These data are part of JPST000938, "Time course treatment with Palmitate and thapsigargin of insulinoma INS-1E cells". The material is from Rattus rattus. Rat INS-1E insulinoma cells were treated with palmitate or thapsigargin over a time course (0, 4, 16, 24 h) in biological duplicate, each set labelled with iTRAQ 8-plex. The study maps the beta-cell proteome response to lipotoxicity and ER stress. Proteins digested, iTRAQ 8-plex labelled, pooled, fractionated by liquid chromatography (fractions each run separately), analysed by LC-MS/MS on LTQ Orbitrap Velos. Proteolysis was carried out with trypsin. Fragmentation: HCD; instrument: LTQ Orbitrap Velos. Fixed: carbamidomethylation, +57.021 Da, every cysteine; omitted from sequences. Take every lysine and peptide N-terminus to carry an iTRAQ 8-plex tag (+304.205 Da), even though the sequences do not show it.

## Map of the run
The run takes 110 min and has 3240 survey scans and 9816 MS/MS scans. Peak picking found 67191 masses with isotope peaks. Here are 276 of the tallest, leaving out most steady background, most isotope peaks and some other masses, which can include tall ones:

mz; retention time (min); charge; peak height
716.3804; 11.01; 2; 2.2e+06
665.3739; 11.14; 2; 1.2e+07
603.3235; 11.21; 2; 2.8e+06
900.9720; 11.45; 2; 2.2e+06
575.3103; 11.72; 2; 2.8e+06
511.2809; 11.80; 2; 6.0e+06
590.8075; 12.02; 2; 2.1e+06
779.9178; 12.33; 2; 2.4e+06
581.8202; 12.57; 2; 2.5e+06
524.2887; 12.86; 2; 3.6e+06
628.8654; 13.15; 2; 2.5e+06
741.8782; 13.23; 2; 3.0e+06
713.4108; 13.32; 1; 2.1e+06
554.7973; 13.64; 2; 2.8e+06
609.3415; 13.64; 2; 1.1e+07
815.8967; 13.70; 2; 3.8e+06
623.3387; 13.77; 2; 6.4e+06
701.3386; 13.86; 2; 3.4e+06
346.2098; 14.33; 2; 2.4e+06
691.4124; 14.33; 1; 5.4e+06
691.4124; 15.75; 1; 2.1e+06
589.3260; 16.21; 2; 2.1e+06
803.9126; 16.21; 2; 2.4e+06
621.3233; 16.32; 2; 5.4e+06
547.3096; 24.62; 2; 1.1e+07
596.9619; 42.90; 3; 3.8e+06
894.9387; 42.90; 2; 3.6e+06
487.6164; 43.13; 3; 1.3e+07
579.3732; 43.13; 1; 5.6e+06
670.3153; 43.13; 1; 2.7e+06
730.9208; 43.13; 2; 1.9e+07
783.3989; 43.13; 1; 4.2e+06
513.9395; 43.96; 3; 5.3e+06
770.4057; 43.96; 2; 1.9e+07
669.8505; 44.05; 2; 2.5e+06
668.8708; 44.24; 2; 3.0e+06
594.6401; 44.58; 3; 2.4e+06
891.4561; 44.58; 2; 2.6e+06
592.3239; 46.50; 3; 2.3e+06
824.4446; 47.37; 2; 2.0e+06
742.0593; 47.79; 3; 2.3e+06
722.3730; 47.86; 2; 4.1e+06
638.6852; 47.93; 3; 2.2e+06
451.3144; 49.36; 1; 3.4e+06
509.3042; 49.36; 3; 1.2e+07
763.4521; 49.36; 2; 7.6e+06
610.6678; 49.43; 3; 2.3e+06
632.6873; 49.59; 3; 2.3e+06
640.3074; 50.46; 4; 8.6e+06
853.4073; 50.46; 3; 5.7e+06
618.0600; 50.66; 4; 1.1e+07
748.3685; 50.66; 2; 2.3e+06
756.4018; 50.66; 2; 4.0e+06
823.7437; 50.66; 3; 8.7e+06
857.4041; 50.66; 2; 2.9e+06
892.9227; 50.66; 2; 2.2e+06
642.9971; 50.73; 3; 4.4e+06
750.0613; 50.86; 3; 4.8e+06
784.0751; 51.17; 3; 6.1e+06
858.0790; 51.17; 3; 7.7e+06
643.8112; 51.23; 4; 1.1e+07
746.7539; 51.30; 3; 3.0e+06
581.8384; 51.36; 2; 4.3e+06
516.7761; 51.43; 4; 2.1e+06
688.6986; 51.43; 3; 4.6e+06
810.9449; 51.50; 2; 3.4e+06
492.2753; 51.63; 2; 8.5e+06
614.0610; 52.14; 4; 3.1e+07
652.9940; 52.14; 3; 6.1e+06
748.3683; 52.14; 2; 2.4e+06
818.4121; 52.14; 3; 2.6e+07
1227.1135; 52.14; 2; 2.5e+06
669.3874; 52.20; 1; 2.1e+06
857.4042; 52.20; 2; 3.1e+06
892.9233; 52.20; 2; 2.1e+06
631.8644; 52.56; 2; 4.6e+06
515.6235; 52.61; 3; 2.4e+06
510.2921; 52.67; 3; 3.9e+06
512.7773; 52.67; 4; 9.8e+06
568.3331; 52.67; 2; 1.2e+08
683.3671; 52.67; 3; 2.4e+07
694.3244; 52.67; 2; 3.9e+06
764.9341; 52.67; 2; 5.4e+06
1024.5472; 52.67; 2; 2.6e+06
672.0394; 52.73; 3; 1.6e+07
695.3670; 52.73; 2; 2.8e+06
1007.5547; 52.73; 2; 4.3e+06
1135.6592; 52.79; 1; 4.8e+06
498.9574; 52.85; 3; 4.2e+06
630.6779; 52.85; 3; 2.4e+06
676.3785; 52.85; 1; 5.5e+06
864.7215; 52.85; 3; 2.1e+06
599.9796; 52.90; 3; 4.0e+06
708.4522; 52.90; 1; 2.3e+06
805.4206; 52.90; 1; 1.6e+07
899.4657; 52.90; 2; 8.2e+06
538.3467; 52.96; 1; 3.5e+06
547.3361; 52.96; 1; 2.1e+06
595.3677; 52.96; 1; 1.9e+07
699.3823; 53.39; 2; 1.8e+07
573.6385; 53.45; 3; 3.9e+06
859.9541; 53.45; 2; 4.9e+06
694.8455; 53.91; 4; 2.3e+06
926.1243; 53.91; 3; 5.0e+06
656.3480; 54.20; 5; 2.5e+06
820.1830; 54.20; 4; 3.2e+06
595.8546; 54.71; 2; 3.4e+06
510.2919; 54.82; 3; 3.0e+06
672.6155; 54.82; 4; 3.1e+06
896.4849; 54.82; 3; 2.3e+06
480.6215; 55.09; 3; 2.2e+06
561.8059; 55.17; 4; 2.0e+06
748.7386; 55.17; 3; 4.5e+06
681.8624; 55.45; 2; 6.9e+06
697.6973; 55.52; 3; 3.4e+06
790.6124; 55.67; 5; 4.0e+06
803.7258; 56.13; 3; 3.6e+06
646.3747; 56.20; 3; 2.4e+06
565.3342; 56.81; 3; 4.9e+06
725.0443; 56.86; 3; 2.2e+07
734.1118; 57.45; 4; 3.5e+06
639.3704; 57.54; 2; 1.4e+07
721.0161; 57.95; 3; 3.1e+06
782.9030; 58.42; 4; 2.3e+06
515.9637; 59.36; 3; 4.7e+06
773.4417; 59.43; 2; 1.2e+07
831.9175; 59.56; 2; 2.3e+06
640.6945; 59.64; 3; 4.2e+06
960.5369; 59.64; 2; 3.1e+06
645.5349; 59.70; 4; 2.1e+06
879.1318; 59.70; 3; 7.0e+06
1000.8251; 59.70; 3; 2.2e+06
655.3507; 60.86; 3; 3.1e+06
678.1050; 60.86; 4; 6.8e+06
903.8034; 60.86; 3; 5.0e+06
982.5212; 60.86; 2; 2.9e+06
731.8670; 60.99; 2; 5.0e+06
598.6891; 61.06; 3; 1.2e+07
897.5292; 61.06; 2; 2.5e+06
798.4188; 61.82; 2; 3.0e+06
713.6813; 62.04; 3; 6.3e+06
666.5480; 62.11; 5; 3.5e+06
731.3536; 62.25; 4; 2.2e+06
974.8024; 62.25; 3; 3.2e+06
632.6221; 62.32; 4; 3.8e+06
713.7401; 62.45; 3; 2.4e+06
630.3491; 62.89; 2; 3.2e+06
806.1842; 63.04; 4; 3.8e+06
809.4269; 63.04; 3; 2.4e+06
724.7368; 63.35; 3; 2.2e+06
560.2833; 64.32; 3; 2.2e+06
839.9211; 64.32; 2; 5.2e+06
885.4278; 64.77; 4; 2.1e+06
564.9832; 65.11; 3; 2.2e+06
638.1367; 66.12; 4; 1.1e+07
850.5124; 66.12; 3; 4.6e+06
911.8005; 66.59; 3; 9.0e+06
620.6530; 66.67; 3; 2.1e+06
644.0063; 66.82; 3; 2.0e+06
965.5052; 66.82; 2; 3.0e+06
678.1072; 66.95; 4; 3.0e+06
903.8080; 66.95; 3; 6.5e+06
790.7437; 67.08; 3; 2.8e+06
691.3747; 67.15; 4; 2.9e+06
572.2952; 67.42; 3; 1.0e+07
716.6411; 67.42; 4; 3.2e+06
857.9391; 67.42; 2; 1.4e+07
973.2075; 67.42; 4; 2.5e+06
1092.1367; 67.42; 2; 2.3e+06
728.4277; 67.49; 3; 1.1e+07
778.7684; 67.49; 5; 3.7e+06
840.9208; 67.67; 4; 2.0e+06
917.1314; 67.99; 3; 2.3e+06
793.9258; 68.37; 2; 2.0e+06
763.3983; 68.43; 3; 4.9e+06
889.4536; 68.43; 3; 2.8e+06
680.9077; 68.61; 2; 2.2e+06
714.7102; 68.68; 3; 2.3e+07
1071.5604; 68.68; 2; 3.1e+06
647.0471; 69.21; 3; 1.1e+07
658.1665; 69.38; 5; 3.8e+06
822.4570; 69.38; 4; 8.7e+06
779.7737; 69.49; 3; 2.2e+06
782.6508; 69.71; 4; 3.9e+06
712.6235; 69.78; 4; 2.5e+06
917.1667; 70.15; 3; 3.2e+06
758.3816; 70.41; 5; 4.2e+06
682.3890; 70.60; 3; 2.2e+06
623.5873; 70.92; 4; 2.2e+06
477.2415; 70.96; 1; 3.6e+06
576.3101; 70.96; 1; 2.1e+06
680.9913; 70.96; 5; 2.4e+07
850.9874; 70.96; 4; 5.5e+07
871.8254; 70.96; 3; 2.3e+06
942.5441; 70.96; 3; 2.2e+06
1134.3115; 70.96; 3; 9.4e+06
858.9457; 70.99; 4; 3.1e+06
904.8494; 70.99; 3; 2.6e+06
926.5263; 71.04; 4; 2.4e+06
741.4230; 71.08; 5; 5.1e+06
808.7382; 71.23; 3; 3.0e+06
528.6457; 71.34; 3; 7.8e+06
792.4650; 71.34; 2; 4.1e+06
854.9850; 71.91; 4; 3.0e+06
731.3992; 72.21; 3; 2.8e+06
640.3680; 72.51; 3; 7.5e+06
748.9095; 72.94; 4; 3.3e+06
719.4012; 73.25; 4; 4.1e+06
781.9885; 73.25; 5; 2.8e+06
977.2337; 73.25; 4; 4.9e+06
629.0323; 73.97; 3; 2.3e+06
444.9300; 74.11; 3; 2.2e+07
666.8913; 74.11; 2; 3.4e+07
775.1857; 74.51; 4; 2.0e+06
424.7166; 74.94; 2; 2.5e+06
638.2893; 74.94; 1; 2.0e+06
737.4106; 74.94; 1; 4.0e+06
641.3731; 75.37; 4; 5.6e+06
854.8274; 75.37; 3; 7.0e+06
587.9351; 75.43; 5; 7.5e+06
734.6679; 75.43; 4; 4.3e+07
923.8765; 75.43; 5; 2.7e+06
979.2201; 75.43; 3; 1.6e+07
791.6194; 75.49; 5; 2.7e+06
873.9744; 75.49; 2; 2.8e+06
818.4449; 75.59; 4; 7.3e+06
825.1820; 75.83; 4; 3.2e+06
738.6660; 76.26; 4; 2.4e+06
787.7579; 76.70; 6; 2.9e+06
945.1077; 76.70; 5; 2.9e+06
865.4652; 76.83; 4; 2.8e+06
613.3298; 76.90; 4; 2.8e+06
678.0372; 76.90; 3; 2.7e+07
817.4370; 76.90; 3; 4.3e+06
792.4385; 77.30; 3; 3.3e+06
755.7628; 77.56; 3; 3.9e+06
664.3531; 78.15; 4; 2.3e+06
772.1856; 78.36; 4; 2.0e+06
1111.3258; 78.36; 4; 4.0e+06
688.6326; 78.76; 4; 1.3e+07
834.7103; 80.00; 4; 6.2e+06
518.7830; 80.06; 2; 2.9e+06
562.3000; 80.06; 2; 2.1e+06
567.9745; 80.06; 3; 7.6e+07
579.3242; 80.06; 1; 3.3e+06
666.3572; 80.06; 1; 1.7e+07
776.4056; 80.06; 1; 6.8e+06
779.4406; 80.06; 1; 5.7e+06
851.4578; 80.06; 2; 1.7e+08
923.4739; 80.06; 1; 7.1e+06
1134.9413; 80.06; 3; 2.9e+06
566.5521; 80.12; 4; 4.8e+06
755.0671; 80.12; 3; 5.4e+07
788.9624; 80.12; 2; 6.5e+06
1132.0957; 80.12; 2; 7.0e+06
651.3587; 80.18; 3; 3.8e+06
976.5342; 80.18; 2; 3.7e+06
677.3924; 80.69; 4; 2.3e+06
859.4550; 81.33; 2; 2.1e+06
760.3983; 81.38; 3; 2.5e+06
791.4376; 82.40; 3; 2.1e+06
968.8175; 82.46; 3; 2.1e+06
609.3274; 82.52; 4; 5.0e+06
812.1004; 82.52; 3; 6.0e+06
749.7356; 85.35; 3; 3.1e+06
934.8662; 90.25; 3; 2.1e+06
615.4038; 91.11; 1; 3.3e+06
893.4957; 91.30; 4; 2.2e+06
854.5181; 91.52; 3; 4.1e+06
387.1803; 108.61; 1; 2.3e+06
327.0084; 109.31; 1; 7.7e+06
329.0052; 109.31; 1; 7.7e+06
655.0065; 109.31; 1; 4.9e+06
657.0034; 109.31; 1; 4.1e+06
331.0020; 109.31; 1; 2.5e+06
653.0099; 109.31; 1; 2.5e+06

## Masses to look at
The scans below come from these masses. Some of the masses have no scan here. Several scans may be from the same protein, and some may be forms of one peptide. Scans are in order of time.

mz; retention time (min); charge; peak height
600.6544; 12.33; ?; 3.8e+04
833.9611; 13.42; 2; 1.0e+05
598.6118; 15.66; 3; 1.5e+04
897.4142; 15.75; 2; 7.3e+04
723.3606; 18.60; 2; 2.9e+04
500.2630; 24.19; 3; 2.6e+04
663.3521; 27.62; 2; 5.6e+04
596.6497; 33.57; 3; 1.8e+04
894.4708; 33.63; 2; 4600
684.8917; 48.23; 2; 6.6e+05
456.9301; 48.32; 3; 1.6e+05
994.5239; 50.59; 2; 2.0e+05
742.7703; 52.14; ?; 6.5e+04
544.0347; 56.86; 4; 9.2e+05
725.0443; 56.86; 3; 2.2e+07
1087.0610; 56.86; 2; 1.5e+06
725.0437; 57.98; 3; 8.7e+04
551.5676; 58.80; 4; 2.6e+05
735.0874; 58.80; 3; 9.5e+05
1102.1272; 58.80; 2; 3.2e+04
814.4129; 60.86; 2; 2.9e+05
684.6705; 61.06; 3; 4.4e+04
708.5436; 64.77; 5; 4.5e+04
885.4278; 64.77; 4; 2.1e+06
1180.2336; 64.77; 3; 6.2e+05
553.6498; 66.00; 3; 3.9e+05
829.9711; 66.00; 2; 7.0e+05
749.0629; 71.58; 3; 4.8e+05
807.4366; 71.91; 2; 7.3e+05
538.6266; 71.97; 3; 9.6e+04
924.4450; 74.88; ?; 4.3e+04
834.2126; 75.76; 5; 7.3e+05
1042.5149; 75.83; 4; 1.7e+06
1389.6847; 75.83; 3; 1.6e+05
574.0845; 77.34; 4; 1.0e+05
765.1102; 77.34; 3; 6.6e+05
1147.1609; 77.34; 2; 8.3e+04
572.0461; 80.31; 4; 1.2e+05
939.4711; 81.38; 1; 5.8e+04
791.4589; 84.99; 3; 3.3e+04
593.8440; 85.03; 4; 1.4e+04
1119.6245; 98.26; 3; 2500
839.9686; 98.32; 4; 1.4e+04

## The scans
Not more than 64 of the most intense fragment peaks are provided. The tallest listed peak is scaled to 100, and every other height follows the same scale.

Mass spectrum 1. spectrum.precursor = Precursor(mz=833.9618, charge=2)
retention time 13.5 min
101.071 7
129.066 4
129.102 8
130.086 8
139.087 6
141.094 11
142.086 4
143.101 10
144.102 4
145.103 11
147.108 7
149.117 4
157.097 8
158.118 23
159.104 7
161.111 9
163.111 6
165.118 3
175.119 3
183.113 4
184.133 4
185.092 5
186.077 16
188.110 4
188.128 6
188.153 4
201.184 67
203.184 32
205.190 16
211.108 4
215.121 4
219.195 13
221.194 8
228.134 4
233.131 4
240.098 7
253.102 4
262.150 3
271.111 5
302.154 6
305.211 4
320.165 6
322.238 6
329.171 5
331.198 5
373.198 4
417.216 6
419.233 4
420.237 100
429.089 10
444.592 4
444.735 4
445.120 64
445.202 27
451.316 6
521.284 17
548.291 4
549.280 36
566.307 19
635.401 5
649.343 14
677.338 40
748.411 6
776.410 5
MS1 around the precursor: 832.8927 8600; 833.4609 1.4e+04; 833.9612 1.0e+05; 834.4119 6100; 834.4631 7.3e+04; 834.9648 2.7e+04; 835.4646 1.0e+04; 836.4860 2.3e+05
Peak assignments:
451.316: y1+
635.401: y3+
420.237: b1+
549.280: b2+
677.338: b3+
776.410: b4+
521.284: a2+
649.343: a3+
748.411: a4+
101.071: Q immonium
305.211: intact tag
Putative IDs:
* DEQVQGAPSK [firm]

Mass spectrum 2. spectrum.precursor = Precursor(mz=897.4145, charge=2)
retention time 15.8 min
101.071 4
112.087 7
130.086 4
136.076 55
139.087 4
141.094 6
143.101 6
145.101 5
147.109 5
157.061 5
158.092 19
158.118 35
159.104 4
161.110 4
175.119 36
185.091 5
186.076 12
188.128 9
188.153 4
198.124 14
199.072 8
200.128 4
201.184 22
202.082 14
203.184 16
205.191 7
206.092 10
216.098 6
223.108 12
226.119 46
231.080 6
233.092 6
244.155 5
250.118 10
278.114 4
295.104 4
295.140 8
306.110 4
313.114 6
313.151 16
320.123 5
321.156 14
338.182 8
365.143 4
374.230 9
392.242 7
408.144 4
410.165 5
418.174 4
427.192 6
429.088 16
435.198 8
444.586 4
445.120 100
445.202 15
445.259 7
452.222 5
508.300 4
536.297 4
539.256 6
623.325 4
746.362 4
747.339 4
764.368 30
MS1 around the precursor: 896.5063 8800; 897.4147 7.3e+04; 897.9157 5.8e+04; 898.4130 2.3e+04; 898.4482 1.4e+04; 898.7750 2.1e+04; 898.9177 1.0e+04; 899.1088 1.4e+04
Peak assignments:
175.119: y1+
338.182: y2+
452.222: y3+
539.256: y4+
764.368: y6+
392.242: b1+
536.297: b3+
623.325: b4+
158.092: y1-NH3+
321.156: y2-NH3+
435.198: y3-NH3+
746.362: y6-H2O+
747.339: y6-NH3+
508.300: a3+
295.140: internal PQS-H2O
313.151: internal PQS
365.143: internal SNY
408.144: internal YED
427.192: internal PQSN
101.071: Q immonium
112.087: R-NH3 immonium
136.076: Y immonium
Putative IDs:
* SGSSYEDPQSNYR [firm]

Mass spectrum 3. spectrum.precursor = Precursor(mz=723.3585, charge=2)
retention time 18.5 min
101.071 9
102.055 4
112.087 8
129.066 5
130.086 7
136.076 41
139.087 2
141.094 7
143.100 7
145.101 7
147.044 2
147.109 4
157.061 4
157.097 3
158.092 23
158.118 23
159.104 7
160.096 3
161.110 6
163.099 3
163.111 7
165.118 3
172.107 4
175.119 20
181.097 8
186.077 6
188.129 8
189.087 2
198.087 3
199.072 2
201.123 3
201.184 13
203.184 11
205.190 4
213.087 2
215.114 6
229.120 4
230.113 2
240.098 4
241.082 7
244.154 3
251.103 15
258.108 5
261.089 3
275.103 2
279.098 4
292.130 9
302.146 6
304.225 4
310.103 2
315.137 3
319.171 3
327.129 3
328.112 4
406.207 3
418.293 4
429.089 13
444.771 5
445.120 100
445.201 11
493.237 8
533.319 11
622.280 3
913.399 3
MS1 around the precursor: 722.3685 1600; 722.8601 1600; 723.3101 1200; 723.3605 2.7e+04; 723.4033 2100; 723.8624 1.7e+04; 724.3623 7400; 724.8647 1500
Peak assignments:
175.119: y1+
319.171: y3+
406.207: y4+
493.237: y5+
622.280: y6+
913.399: y8+
418.293: b1+
533.319: b2+
158.092: y1-NH3+
215.114: y2-NH3+
302.146: y3-NH3+
101.071: Q immonium
102.055: E immonium
112.087: R-NH3 immonium
136.076: Y immonium
Putative IDs:
* IDYQESSSGR [firm]

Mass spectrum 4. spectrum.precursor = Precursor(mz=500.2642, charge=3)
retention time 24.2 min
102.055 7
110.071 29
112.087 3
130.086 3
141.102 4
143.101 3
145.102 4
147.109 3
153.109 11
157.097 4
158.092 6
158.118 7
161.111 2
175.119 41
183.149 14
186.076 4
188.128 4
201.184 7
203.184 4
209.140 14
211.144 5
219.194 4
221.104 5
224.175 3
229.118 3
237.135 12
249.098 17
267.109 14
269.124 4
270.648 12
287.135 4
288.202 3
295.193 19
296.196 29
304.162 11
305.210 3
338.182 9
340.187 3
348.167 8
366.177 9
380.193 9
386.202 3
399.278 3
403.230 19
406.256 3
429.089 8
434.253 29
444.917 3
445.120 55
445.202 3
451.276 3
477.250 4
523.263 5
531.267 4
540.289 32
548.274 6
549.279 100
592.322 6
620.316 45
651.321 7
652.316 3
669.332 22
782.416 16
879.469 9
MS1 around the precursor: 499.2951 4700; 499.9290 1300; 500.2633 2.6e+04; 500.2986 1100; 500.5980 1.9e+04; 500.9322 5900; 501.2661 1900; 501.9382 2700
Peak assignments:
175.119: y1+
304.162: y2+
403.230: y3+
540.289: y4+
270.648: y4++
669.332: y5+
782.416: y6+
879.469: y7+
434.253: b1+
549.279: b2+
620.316: b3+
158.092: y1-NH3+
287.135: y2-NH3+
386.202: y3-NH3+
523.263: y4-NH3+
651.321: y5-H2O+
531.267: b2-H2O+
406.256: a1+
592.322: a3+
183.149: internal PL-CO
209.140: internal HV-CO
211.144: internal PL
229.118: internal VE
237.135: internal HV
249.098: internal EH-H2O
267.109: internal EH
340.187: internal PLE
348.167: internal EHV-H2O
366.177: internal EHV
380.193: internal LEH
477.250: internal PLEH
102.055: E immonium
110.071: H immonium
112.087: R-NH3 immonium
305.210: intact tag
652.316: y5-H2O+ isotope
Putative IDs:
* EDAPLEHVER [firm]

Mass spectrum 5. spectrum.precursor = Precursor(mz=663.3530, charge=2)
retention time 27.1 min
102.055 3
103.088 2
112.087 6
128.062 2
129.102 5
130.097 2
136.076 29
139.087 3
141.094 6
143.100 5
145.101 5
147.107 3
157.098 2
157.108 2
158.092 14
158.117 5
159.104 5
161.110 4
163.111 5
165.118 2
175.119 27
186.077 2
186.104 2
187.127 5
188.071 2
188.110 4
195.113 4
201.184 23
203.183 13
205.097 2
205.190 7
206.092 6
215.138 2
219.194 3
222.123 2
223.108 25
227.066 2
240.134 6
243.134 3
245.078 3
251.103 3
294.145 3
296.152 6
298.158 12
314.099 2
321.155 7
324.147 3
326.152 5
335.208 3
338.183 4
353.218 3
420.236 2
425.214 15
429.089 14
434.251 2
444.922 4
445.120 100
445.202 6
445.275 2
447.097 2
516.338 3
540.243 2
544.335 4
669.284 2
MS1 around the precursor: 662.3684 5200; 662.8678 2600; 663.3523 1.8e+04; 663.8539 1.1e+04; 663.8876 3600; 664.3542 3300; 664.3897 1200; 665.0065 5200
Peak assignments: no assignments
Putative IDs: no confident match

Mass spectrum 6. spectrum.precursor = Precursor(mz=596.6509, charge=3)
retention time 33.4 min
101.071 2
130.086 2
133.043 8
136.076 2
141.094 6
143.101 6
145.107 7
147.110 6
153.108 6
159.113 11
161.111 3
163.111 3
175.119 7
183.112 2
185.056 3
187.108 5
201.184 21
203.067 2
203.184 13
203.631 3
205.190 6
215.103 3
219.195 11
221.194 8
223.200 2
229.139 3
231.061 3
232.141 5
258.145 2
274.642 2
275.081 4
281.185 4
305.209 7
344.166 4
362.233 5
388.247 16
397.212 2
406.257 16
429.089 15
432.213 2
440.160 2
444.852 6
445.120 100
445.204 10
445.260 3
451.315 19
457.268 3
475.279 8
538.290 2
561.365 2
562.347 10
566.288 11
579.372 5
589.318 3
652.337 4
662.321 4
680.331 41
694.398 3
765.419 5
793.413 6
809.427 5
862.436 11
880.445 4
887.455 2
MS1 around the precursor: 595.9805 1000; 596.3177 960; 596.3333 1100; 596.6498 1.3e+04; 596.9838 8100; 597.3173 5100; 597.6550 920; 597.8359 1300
Peak assignments:
451.315: y1+
579.372: y2+
694.398: y3+
809.427: y4+
406.257: b1+
566.288: b2+
680.331: b3+
793.413: b4+
880.445: b5+
561.365: y2-H2O+
562.347: y2-NH3+
662.321: b3-H2O+
862.436: b5-H2O+
538.290: a2+
652.337: a3+
765.419: a4+
101.071: Q immonium
133.043: C(cam) immonium
305.209: intact tag
Putative IDs:
* TCNLSVDDQK [firm]

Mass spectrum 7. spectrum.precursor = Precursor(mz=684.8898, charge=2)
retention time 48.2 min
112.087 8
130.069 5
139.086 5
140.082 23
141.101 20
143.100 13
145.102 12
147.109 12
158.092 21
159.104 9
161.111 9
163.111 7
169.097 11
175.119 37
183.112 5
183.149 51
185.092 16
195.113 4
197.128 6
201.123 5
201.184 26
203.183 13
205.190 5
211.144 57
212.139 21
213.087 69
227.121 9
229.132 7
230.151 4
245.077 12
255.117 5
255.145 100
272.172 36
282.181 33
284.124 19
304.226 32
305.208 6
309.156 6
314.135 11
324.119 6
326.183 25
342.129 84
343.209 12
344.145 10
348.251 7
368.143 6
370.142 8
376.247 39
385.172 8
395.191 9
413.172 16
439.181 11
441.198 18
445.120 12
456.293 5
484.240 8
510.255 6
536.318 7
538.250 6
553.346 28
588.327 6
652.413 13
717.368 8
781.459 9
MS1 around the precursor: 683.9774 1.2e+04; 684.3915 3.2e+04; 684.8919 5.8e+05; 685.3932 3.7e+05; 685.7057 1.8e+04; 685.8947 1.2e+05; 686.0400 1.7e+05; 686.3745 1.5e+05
Peak assignments:
175.119: y1+
272.172: y2+
343.209: y3+
456.293: y4+
553.346: y5+
652.413: y6+
781.459: y7+
376.247: b1+
588.327: b3+
717.368: b4+
158.092: y1-NH3+
255.145: y2-NH3+
326.183: y3-NH3+
536.318: y5-NH3+
348.251: a1+
282.181: internal PLA
324.119: internal PDE-H2O
342.129: internal PDE
344.145: internal DEV
441.198: internal PDEV
538.250: internal PDEVP
112.087: R-NH3 immonium
305.208: intact tag
Putative IDs:
* APDEVPLAPR [firm]

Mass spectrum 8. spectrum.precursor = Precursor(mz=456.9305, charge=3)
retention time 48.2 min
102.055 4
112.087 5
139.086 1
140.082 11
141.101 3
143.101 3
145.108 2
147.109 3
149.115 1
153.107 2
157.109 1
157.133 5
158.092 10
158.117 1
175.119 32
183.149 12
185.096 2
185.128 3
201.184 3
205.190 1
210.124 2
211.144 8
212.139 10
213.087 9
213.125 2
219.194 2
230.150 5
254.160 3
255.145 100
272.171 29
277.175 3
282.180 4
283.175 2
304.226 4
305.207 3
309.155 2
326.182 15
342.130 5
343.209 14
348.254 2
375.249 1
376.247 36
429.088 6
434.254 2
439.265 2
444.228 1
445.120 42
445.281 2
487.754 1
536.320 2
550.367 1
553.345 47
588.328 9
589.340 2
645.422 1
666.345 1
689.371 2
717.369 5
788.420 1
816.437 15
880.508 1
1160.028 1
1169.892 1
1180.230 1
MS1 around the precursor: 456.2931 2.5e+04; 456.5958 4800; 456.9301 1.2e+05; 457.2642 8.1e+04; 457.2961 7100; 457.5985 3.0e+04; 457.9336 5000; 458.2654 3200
Same neutral mass as scan 7, at another charge and at about the same time. The peaks in common include scan 7's b1+, b3+, b4+, y1+, y2+, y3+ and y5+.
Peak assignments:
175.119: y1+
272.171: y2+
343.209: y3+
553.345: y5+
277.175: y5++
376.247: b1+
588.328: b3+
717.369: b4+
816.437: b5+
157.109: y1-H2O+
158.092: y1-NH3+
254.160: y2-H2O+
255.145: y2-NH3+
326.182: y3-NH3+
439.265: y4-NH3+
536.320: y5-NH3+
348.254: a1+
689.371: a4+
157.133: internal LA-CO
183.149: internal PL-CO
185.128: internal LA
211.144: internal PL
213.087: internal PD
282.180: internal PLA
342.130: internal PDE
102.055: E immonium
112.087: R-NH3 immonium
305.207: intact tag
589.340: b3+ isotope
Putative IDs:
* APDEVPLAPR [firm]

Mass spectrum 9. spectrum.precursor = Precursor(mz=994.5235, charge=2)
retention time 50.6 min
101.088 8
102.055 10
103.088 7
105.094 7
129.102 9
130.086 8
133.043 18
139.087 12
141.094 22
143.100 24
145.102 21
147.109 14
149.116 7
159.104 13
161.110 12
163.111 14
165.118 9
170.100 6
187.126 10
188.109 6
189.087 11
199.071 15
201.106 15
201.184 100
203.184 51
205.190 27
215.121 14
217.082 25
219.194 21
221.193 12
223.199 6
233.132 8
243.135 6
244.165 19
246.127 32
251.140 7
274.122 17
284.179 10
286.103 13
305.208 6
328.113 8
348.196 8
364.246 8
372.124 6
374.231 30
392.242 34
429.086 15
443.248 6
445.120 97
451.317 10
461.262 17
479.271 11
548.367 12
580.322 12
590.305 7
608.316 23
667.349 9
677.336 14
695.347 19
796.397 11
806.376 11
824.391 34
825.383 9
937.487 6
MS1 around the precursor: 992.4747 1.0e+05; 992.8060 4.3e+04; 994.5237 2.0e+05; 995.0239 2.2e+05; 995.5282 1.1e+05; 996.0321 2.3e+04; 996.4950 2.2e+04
Peak assignments:
451.317: y1+
548.367: y2+
392.242: b1+
479.271: b2+
608.316: b3+
695.347: b4+
824.391: b5+
461.262: b2-H2O+
590.305: b3-H2O+
677.336: b4-H2O+
806.376: b5-H2O+
364.246: a1+
580.322: a3+
667.349: a4+
796.397: a5+
102.055: E immonium
133.043: C(cam) immonium
305.208: intact tag
825.383: b5+ isotope
Putative IDs:
* SSESELCIETPK [firm]

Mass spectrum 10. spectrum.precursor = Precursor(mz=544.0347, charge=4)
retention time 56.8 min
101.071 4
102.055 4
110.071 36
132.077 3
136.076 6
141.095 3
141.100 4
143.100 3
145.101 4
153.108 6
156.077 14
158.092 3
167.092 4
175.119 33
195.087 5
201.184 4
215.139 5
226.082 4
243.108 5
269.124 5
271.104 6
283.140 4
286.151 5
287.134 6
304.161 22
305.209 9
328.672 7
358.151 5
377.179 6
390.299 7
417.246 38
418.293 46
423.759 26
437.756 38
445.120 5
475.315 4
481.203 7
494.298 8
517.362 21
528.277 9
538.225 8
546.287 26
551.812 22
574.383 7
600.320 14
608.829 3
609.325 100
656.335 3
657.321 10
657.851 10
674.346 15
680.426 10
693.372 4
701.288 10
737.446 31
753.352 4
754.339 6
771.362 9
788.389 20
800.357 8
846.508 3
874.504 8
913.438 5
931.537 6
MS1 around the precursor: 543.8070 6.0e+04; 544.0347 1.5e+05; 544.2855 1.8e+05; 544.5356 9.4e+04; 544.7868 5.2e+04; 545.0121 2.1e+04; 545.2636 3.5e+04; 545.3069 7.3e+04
Peak assignments:
175.119: y1+
304.161: y2+
417.246: y3+
546.287: y4+
674.346: y5+
788.389: y6+
418.293: b1+
517.362: b2+
680.426: b3+
737.446: b4+
874.504: b5+
437.756: b5++
494.298: b6++
551.812: b7++
609.325: b8++
657.851: b9++
693.372: b10++
158.092: y1-NH3+
286.151: y2-H2O+
287.134: y2-NH3+
528.277: y4-H2O+
656.335: y5-H2O+
657.321: y5-NH3+
328.672: y5-H2O++
771.362: y6-NH3+
600.320: b8-H2O++
390.299: a1+
846.508: a5+
167.092: internal GH-CO
195.087: internal GH
243.108: internal NQ
283.140: internal PAN
358.151: internal YGH
481.203: internal HLDD
101.071: Q immonium
102.055: E immonium
110.071: H immonium
136.076: Y immonium
305.209: intact tag
Putative IDs:
* IVYGHLDDPANQEIER [firm]

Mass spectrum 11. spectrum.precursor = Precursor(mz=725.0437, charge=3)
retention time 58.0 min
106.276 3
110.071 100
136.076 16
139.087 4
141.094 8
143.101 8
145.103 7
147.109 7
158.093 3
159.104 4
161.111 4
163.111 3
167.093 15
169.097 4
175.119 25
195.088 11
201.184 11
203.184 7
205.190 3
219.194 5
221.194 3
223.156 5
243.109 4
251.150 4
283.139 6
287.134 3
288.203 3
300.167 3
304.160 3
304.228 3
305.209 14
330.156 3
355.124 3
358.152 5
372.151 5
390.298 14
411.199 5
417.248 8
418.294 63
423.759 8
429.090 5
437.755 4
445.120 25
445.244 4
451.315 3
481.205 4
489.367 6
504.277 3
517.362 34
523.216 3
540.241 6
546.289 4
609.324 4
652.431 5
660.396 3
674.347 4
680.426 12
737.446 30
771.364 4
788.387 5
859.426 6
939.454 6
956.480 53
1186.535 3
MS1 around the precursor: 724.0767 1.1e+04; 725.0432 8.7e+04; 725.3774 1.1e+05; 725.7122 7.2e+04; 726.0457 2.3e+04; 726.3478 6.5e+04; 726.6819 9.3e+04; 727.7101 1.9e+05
Same neutral mass as scan 10, at another charge. Recurring here: that scan's b5++, b8++, y1+, y2+, y3+, y4+, y5+ and y6+.
Peak assignments:
175.119: y1+
304.160: y2+
417.248: y3+
546.289: y4+
674.347: y5+
788.387: y6+
859.426: y7+
956.480: y8+
1186.535: y10+
418.294: b1+
517.362: b2+
680.426: b3+
737.446: b4+
437.755: b5++
609.324: b8++
158.093: y1-NH3+
287.134: y2-NH3+
771.364: y6-NH3+
939.454: y8-NH3+
390.298: a1+
489.367: a2+
652.431: a3+
167.093: internal GH-CO
169.097: internal PA
195.088: internal GH
223.156: internal HL-CO
243.109: internal NQ
251.150: internal HL
283.139: internal PAN
358.152: internal YGH
372.151: internal NQE
411.199: internal PANQ
481.205: internal HLDD
540.241: internal PANQE
110.071: H immonium
136.076: Y immonium
305.209: intact tag
Putative IDs:
* IVYGHLDDPANQEIER [firm]

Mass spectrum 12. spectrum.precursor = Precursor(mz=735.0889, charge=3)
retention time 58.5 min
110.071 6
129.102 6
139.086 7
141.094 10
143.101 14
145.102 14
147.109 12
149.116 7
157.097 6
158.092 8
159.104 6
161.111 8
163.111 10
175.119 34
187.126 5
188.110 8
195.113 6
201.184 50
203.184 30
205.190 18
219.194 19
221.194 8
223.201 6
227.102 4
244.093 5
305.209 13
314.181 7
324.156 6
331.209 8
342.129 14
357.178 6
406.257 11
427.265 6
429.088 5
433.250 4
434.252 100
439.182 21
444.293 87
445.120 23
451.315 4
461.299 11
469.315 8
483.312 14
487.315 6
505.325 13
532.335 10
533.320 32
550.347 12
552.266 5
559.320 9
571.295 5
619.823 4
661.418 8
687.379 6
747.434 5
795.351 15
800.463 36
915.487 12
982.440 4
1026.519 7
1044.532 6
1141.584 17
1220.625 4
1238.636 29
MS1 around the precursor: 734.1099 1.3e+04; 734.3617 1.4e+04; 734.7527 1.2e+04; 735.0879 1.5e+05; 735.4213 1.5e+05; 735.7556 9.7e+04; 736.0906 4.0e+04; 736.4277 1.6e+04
Peak assignments:
175.119: y1+
331.209: y3+
444.293: y4+
559.320: y5+
687.379: y6+
800.463: y7+
915.487: y8+
1044.532: y9+
1141.584: y10+
571.295: y10++
1238.636: y11+
619.823: y11++
434.252: b1+
533.320: b2+
483.312: b3++
158.092: y1-NH3+
314.181: y3-NH3+
427.265: y4-NH3+
1026.519: y9-H2O+
1220.625: y11-H2O+
406.257: a1+
505.325: a2+
129.102: internal GV-CO
157.097: internal GV
195.113: internal PP
227.102: internal PE
244.093: internal QD
324.156: internal PPE
342.129: internal PED
357.178: internal DLQ
439.182: internal PPED
552.266: internal PPEDL
305.209: intact tag
Putative IDs:
* EVKPPEDLQDLGVR [firm]

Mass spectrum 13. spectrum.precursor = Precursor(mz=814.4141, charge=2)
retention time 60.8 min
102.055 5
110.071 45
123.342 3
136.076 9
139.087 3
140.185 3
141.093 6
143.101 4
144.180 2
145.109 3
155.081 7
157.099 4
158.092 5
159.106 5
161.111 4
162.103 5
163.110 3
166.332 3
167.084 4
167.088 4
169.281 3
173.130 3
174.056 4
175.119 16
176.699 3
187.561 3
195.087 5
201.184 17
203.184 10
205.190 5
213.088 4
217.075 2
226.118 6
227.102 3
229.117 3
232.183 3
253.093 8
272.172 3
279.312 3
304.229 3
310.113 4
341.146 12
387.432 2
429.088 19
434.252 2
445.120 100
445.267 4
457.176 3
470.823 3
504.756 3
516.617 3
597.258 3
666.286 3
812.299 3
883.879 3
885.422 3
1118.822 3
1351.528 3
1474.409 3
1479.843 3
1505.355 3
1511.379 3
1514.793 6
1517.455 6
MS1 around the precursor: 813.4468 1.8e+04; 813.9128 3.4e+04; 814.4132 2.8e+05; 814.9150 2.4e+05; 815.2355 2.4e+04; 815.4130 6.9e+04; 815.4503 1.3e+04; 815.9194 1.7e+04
Peak assignments: no assignments
Putative IDs: no reliable match

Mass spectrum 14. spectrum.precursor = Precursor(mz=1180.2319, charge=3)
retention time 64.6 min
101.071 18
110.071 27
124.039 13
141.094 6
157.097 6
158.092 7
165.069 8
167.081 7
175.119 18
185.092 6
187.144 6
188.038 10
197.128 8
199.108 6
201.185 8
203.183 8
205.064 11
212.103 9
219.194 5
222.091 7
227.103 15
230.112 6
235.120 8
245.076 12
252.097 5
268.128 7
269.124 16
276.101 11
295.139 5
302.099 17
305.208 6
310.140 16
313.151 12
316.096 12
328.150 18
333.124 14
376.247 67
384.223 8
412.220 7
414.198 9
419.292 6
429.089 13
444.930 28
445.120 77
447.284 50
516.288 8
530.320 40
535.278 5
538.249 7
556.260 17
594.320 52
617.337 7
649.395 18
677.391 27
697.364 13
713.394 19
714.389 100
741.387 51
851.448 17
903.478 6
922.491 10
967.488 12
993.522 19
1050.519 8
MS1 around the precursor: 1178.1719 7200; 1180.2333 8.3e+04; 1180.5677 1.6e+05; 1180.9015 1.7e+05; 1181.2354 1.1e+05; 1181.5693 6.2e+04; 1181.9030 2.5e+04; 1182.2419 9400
Peak assignments:
175.119: y1+
516.288: y4+
617.337: y5+
714.389: y6+
851.448: y7+
922.491: y8+
993.522: y9+
376.247: b1+
447.284: b2+
594.320: b3+
741.387: b4+
967.488: b6+
158.092: y1-NH3+
697.364: y6-NH3+
530.320: b3-CH4SO+
677.391: b4-CH4SO+
903.478: b6-CH4SO+
1050.519: b7-H2O+
419.292: a2+
713.394: a4+
157.097: internal PS-CO
167.081: internal PS-H2O
185.092: internal PS
199.108: internal PT
205.064: internal GM(+15.99)
212.103: internal TQ-H2O
227.103: internal PE
230.112: internal TQ
235.120: internal HP
245.076: internal DE
276.101: internal M(+15.99)Q
295.139: internal PTN-H2O
302.099: internal DEG
310.140: internal PET-H2O
313.151: internal PTN
328.150: internal PET
333.124: internal GM(+15.99)Q
412.220: internal PTNV
414.198: internal PSTQ
556.260: internal PETLD
101.071: Q immonium
110.071: H immonium
305.208: intact tag
Putative IDs:
* AAM(+15.99)FPETLDEGM(+15.99)QIPSTQFDAAHPTNVQR [good]

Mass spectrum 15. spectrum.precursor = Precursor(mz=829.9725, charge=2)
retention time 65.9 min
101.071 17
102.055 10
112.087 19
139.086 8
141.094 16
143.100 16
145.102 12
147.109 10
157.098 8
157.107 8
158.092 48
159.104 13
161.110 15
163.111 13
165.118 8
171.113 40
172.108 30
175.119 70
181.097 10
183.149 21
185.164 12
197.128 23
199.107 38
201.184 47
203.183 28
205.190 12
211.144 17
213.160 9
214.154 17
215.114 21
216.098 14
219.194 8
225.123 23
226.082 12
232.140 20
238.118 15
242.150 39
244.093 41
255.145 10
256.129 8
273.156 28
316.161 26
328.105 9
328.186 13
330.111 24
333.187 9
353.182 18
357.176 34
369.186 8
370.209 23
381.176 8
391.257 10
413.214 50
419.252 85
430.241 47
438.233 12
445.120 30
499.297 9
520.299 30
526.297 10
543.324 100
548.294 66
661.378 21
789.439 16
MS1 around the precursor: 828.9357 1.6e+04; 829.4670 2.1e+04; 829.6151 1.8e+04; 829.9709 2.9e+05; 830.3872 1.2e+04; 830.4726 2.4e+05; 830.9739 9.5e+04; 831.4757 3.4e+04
Peak assignments:
175.119: y1+
232.140: y2+
333.187: y3+
430.241: y4+
543.324: y5+
419.252: b1+
548.294: b2+
661.378: b3+
789.439: b4+
157.107: y1-H2O+
158.092: y1-NH3+
215.114: y2-NH3+
316.161: y3-NH3+
413.214: y4-NH3+
526.297: y5-NH3+
370.209: y7-H2O++
391.257: a1+
520.299: a2+
171.113: internal PT-CO
181.097: internal PT-H2O
183.149: internal LP-CO
185.164: internal LV-CO
199.107: internal PT
211.144: internal LP
213.160: internal LV
214.154: internal LQ-CO
238.118: internal PTG-H2O
242.150: internal LQ
256.129: internal PTG
328.186: internal LVD
101.071: Q immonium
102.055: E immonium
112.087: R-NH3 immonium
Putative IDs:
* NELQLVDLPTGR [firm]

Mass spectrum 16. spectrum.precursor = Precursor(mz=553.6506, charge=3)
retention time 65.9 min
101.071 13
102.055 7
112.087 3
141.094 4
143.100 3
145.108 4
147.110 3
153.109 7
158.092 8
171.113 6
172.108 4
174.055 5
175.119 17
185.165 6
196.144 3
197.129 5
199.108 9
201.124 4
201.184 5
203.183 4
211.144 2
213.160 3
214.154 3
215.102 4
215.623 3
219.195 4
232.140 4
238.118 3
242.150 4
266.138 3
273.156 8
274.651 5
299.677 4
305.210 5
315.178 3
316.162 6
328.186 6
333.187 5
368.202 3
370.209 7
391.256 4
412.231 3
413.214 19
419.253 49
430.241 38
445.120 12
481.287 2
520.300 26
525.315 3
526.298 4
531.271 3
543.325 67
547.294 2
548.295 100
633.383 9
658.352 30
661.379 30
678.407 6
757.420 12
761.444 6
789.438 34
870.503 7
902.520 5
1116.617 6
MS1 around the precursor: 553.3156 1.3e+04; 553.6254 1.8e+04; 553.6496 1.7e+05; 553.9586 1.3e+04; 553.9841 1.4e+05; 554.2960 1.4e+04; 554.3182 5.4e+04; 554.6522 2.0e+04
Same neutral mass as scan 15, in a different charge state and at about the same time. Shared peaks include scan 15's b2+, b3+, b4+, y1+, y2+, y3+, y4+ and y5+.
Peak assignments:
175.119: y1+
232.140: y2+
333.187: y3+
430.241: y4+
215.623: y4++
543.325: y5+
658.352: y6+
757.420: y7+
870.503: y8+
419.253: b1+
548.295: b2+
661.379: b3+
789.438: b4+
902.520: b5+
1116.617: b7+
158.092: y1-NH3+
315.178: y3-H2O+
316.162: y3-NH3+
412.231: y4-H2O+
413.214: y4-NH3+
525.315: y5-H2O+
526.298: y5-NH3+
370.209: y7-H2O++
531.271: b2-NH3+
391.256: a1+
520.300: a2+
633.383: a3+
761.444: a4+
171.113: internal PT-CO
185.165: internal LV-CO
199.108: internal PT
211.144: internal LP
213.160: internal LV
214.154: internal LQ-CO
215.102: internal VD
242.150: internal LQ
328.186: internal LVD
101.071: Q immonium
102.055: E immonium
112.087: R-NH3 immonium
305.210: intact tag
Putative IDs:
* NELQLVDLPTGR [firm]

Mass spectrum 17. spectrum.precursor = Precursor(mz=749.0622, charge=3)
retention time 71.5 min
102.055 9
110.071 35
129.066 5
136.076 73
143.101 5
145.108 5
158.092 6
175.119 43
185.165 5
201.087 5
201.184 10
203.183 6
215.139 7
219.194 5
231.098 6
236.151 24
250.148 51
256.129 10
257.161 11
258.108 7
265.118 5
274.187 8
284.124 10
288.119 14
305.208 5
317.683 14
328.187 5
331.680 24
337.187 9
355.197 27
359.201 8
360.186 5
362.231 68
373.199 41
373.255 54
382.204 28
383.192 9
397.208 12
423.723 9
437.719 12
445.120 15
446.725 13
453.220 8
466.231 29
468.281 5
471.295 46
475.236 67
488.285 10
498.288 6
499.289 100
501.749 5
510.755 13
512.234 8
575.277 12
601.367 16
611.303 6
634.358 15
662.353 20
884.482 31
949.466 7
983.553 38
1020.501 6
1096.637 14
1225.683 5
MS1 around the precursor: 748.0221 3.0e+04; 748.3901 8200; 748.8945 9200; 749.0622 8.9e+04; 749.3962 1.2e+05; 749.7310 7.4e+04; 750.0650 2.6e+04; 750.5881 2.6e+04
Peak assignments:
175.119: y1+
274.187: y2+
373.255: y3+
488.285: y4+
601.367: y5+
884.482: y8+
983.553: y9+
1096.637: y10+
1225.683: y11+
362.231: b1+
499.289: b2+
250.148: b2++
662.353: b3+
331.680: b3++
382.204: b4++
446.725: b5++
949.466: b6+
475.236: b6++
1020.501: b7+
510.755: b7++
575.277: b8++
158.092: y1-NH3+
257.161: y2-NH3+
373.199: b4-H2O++
437.719: b5-H2O++
466.231: b6-H2O++
501.749: b7-H2O++
471.295: a2+
634.358: a3+
129.066: internal GA
201.087: internal AE
231.098: internal TE
258.108: internal EGA
265.118: internal YT
284.124: internal VD(-18.01)S
288.119: internal TEG
328.187: internal VLD
383.192: internal VD(-18.01)SV
397.208: internal LVD(-18.01)S
102.055: E immonium
110.071: H immonium
136.076: Y immonium
305.208: intact tag
Putative IDs:
* GHYTEGAELVD(-18.01)SVLDVVR [tentative]
* GHYTEGAELVDS(-18.01)VLDVVR [speculative]
Positional isomers that this scan does not fully resolve.

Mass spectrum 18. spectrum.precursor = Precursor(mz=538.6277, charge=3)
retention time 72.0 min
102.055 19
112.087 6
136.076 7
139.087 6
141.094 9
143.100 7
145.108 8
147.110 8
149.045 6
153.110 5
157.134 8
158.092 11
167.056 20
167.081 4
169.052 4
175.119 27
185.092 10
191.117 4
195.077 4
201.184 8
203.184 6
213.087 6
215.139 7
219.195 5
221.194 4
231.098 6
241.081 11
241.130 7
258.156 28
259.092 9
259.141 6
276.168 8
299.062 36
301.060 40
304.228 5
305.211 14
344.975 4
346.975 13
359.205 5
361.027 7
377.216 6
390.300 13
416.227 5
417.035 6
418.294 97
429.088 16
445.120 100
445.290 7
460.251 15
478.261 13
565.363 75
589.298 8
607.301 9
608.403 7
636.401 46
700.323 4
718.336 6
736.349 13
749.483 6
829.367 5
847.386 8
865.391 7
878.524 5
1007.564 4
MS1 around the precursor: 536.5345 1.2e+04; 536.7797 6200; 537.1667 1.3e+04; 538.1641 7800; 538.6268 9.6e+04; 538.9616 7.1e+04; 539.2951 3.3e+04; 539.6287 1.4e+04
Peak assignments:
175.119: y1+
276.168: y2+
377.216: y3+
478.261: y4+
607.301: y5+
736.349: y6+
865.391: y7+
418.294: b1+
565.363: b2+
636.401: b3+
749.483: b4+
878.524: b5+
1007.564: b6+
158.092: y1-NH3+
258.156: y2-H2O+
259.141: y2-NH3+
359.205: y3-H2O+
460.251: y4-H2O+
589.298: y5-H2O+
718.336: y6-H2O+
847.386: y7-H2O+
390.300: a1+
608.403: a3+
213.087: internal ET-H2O
231.098: internal ET
241.081: internal EE-H2O
259.092: internal EE
102.055: E immonium
112.087: R-NH3 immonium
305.211: intact tag
Putative IDs:
* LFAIEEETTTR [firm]

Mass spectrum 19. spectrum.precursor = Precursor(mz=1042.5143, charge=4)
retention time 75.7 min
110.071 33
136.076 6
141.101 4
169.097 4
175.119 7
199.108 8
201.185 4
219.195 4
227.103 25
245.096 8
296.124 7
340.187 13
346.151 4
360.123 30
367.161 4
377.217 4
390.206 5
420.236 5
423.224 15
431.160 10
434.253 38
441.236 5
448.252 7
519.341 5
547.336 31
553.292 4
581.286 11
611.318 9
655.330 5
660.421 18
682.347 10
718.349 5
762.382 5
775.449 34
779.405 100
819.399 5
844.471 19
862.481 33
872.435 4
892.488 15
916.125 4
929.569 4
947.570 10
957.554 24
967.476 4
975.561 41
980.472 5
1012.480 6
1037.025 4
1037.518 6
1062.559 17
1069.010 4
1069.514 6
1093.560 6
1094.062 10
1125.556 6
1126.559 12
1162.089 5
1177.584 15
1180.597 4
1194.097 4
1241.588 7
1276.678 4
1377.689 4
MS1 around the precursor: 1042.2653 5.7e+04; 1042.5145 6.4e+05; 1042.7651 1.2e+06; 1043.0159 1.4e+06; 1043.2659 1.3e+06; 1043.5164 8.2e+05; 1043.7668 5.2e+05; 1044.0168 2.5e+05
Peak assignments:
175.119: y1+
377.217: y3+
448.252: y4+
611.318: y5+
682.347: y6+
779.405: y7+
390.206: y7++
892.488: y8+
1126.559: y10+
1241.588: y11+
434.253: b1+
547.336: b2+
660.421: b3+
775.449: b4+
862.481: b5+
975.561: b6+
1012.480: b15++
1069.010: b16++
1125.556: b17++
1194.097: b18++
762.382: y7-NH3+
1062.559: y10-CH4SO+
1177.584: y11-CH4SO+
1377.689: y13-CH4SO+
844.471: b5-H2O+
957.554: b6-H2O+
519.341: a2+
947.570: a6+
141.101: internal PA-CO
169.097: internal PA
199.108: internal PE-CO
227.103: internal PE
245.096: internal PM(+15.99)
340.187: internal PEL
360.123: internal PM(+15.99)D
431.160: internal PM(+15.99)DA
441.236: internal PELT
655.330: internal PELTVD
110.071: H immonium
136.076: Y immonium
1069.514: b16++ isotope
Putative IDs:
* ELLDSLPM(+15.99)DAYTHGCILHPELTVDSM(+15.99)IPAYATTR [firm]

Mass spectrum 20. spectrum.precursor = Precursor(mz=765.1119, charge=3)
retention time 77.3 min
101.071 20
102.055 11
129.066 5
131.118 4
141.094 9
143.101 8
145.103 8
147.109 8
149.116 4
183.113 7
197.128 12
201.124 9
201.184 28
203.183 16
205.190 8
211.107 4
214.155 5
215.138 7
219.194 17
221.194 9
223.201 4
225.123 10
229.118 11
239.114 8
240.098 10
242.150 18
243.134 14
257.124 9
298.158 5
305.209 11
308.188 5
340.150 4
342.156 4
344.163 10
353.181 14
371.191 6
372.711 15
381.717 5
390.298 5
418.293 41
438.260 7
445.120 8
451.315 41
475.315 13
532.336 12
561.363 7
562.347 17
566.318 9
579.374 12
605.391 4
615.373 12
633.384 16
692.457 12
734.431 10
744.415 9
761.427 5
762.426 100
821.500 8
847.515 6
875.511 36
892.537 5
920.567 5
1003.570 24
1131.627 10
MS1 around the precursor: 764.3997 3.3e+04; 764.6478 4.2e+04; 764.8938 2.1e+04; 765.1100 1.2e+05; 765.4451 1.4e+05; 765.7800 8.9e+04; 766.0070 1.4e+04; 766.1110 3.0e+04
Peak assignments:
451.315: y1+
579.374: y2+
692.457: y3+
821.500: y4+
920.567: y5+
418.293: b1+
475.315: b2+
532.336: b3+
633.384: b4+
762.426: b5+
875.511: b6+
1003.570: b7+
1131.627: b8+
561.363: y2-H2O+
562.347: y2-NH3+
615.373: b4-H2O+
744.415: b5-H2O+
390.298: a1+
605.391: a4+
734.431: a5+
847.515: a6+
201.124: internal EV-CO
211.107: internal EV-H2O
214.155: internal LQ-CO
215.138: internal EL-CO
225.123: internal EL-H2O
229.118: internal EV
242.150: internal LQ
243.134: internal EL
257.124: internal QQ
353.181: internal ELQ-H2O
371.191: internal ELQ
101.071: Q immonium
102.055: E immonium
305.209: intact tag
Putative IDs:
* LGGTELQQLEVELQK [firm]

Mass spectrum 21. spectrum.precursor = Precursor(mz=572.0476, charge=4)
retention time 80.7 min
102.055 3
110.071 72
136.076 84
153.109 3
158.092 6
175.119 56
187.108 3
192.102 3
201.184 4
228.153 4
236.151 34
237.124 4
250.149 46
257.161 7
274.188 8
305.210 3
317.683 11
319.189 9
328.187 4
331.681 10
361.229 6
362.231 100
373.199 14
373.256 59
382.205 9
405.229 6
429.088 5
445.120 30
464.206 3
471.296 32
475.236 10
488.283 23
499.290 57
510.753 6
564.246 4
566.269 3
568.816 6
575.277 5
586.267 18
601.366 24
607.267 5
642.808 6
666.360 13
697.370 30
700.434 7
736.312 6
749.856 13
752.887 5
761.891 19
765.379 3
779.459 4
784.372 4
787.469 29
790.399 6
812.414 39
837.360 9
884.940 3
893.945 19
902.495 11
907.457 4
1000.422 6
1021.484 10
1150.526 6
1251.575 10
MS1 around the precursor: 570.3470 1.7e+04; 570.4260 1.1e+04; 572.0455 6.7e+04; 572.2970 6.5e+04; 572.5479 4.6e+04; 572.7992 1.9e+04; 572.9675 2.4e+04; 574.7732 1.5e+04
Peak assignments:
175.119: y1+
274.188: y2+
373.256: y3+
488.283: y4+
601.366: y5+
700.434: y6+
787.469: y7+
902.495: y8+
697.370: y13++
761.891: y14++
812.414: y15++
893.945: y16++
362.231: b1+
499.290: b2+
250.149: b2++
331.681: b3++
382.205: b4++
475.236: b6++
510.753: b7++
586.267: b8++
642.808: b9++
749.856: b11++
158.092: y1-NH3+
257.161: y2-NH3+
752.887: y14-H2O++
884.940: y16-H2O++
373.199: b4-H2O++
784.372: b12-H2O++
471.296: a2+
187.108: internal SV
328.187: internal LVD
102.055: E immonium
110.071: H immonium
136.076: Y immonium
305.210: intact tag
Putative IDs:
* GHYTEGAELVDSVLDVVR, carrying a sodium ion in place of a proton (+21.982 Da) at an undetermined site [good]

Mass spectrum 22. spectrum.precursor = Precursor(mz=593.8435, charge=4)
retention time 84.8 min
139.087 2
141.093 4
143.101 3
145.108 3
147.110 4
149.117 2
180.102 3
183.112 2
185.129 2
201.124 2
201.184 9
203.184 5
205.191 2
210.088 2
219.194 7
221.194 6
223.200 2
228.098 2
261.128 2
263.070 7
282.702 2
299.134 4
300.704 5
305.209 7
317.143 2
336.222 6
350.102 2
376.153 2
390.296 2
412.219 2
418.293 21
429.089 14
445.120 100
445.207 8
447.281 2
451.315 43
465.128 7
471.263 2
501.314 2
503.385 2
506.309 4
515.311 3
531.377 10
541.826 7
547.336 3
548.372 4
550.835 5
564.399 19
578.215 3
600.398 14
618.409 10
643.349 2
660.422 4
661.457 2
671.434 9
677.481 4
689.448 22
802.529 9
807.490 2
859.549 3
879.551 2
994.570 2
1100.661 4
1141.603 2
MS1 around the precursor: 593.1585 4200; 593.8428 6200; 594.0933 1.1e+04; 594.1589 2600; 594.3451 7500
Peak assignments:
451.315: y1+
564.399: y2+
282.702: y2++
677.481: y3+
994.570: y6+
1141.603: y7+
418.293: b1+
531.377: b2+
618.409: b3+
689.448: b4+
802.529: b5+
859.549: b6+
600.398: b3-H2O+
671.434: b4-H2O+
1100.661: b9-H2O+
390.296: a1+
503.385: a2+
661.457: a4+
317.143: internal GTSA
350.102: internal M(+15.99)DS
376.153: internal IM(+15.99)D
465.128: internal M(+15.99)DSD
305.209: intact tag
Putative IDs:
* LLSAIGTSAIM(+15.99)DSDLLK [firm]

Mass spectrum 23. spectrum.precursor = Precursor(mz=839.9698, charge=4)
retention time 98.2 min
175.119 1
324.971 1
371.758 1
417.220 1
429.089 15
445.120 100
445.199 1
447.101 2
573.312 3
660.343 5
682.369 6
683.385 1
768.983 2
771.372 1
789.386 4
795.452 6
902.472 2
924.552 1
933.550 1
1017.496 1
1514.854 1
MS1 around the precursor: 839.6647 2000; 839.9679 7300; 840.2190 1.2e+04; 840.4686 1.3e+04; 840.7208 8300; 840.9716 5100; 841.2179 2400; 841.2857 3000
Peak assignments:
175.119: y1+
417.220: y3+
573.312: y5+
660.343: y6+
789.386: y7+
902.472: y8+
1017.496: y9+
682.369: b3+
795.452: b4+
768.983: b8++
933.550: b11++
771.372: y7-H2O+
924.552: b11-H2O++
445.199: internal DIES
Putative IDs:
* TFEIPVIKIESFVVEDIESGVQNR [good]

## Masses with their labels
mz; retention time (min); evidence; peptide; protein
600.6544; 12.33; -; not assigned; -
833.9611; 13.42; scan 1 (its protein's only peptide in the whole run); DEQVQGAPSK; Pcsk1 (rests on one peptide)
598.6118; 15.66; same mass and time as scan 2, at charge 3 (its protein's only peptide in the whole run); SGSSYEDPQSNYR; Nxt2 (rests on one peptide)
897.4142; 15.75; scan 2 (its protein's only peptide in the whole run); SGSSYEDPQSNYR; Nxt2 (rests on one peptide)
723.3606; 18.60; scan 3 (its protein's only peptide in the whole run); IDYQESSSGR; Cenpc (rests on one peptide)
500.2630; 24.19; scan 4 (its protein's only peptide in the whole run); EDAPLEHVER; Kcnip3 (rests on one peptide)
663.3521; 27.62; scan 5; not assigned; -
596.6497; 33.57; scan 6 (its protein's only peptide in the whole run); TCNLSVDDQK; Ints6l (rests on one peptide)
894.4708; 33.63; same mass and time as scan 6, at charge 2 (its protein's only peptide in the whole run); TCNLSVDDQK; Ints6l (rests on one peptide)
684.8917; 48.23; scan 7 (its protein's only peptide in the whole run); APDEVPLAPR; Slc35b2 (rests on one peptide)
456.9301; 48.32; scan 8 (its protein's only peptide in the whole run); APDEVPLAPR; Slc35b2 (rests on one peptide)
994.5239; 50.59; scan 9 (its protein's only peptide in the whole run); SSESELCIETPK; Huwe1 (rests on one peptide)
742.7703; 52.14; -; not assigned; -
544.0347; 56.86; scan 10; IVYGHLDDPANQEIER; Aco2
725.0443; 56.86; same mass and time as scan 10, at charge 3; IVYGHLDDPANQEIER; Aco2
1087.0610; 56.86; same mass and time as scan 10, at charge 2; IVYGHLDDPANQEIER; Aco2
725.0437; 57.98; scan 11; IVYGHLDDPANQEIER; Aco2
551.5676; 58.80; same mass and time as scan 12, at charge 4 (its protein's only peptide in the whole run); EVKPPEDLQDLGVR; Abcc8 (rests on one peptide)
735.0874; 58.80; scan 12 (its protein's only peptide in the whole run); EVKPPEDLQDLGVR; Abcc8 (rests on one peptide)
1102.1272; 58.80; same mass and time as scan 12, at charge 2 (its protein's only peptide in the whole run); EVKPPEDLQDLGVR; Abcc8 (rests on one peptide)
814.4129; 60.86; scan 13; not assigned; -
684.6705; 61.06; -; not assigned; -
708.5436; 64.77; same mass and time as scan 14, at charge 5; AAM(+15.99)FPETLDEGM(+15.99)QIPSTQFDAAHPTNVQR; Ctnnb1
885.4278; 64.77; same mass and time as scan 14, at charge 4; AAM(+15.99)FPETLDEGM(+15.99)QIPSTQFDAAHPTNVQR; Ctnnb1
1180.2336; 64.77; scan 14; AAM(+15.99)FPETLDEGM(+15.99)QIPSTQFDAAHPTNVQR; Ctnnb1
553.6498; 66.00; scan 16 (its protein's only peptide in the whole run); NELQLVDLPTGR; Wdr11 (rests on one peptide)
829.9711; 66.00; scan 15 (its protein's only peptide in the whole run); NELQLVDLPTGR; Wdr11 (rests on one peptide)
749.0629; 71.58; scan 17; GHYTEGAELVD(-18.01)SVLDVVR (site uncertain); Tubb5 (or a close relative)
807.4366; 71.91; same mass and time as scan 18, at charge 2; LFAIEEETTTR; Tbk1
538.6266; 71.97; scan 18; LFAIEEETTTR; Tbk1
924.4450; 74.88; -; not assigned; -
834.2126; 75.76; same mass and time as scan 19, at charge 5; ELLDSLPM(+15.99)DAYTHGCILHPELTVDSM(+15.99)IPAYATTR; Gdap1
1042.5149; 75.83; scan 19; ELLDSLPM(+15.99)DAYTHGCILHPELTVDSM(+15.99)IPAYATTR; Gdap1
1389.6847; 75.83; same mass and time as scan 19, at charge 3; ELLDSLPM(+15.99)DAYTHGCILHPELTVDSM(+15.99)IPAYATTR; Gdap1
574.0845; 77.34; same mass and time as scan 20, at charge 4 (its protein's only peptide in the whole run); LGGTELQQLEVELQK; Spc24 (rests on one peptide)
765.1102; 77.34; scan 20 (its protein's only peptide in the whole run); LGGTELQQLEVELQK; Spc24 (rests on one peptide)
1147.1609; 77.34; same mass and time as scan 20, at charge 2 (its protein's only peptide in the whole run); LGGTELQQLEVELQK; Spc24 (rests on one peptide)
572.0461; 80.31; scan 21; GHYTEGAELVDSVLDVVR, carrying a sodium ion in place of a proton (+21.982 Da) at an undetermined site; Tubb5 (or a close relative)
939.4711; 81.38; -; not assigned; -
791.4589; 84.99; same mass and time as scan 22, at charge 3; LLSAIGTSAIM(+15.99)DSDLLK; Setd1a
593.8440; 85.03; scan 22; LLSAIGTSAIM(+15.99)DSDLLK; Setd1a
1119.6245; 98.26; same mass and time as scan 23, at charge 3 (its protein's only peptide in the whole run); TFEIPVIKIESFVVEDIESGVQNR; Rig1 (rests on one peptide)
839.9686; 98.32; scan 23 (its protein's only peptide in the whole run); TFEIPVIKIESFVVEDIESGVQNR; Rig1 (rests on one peptide)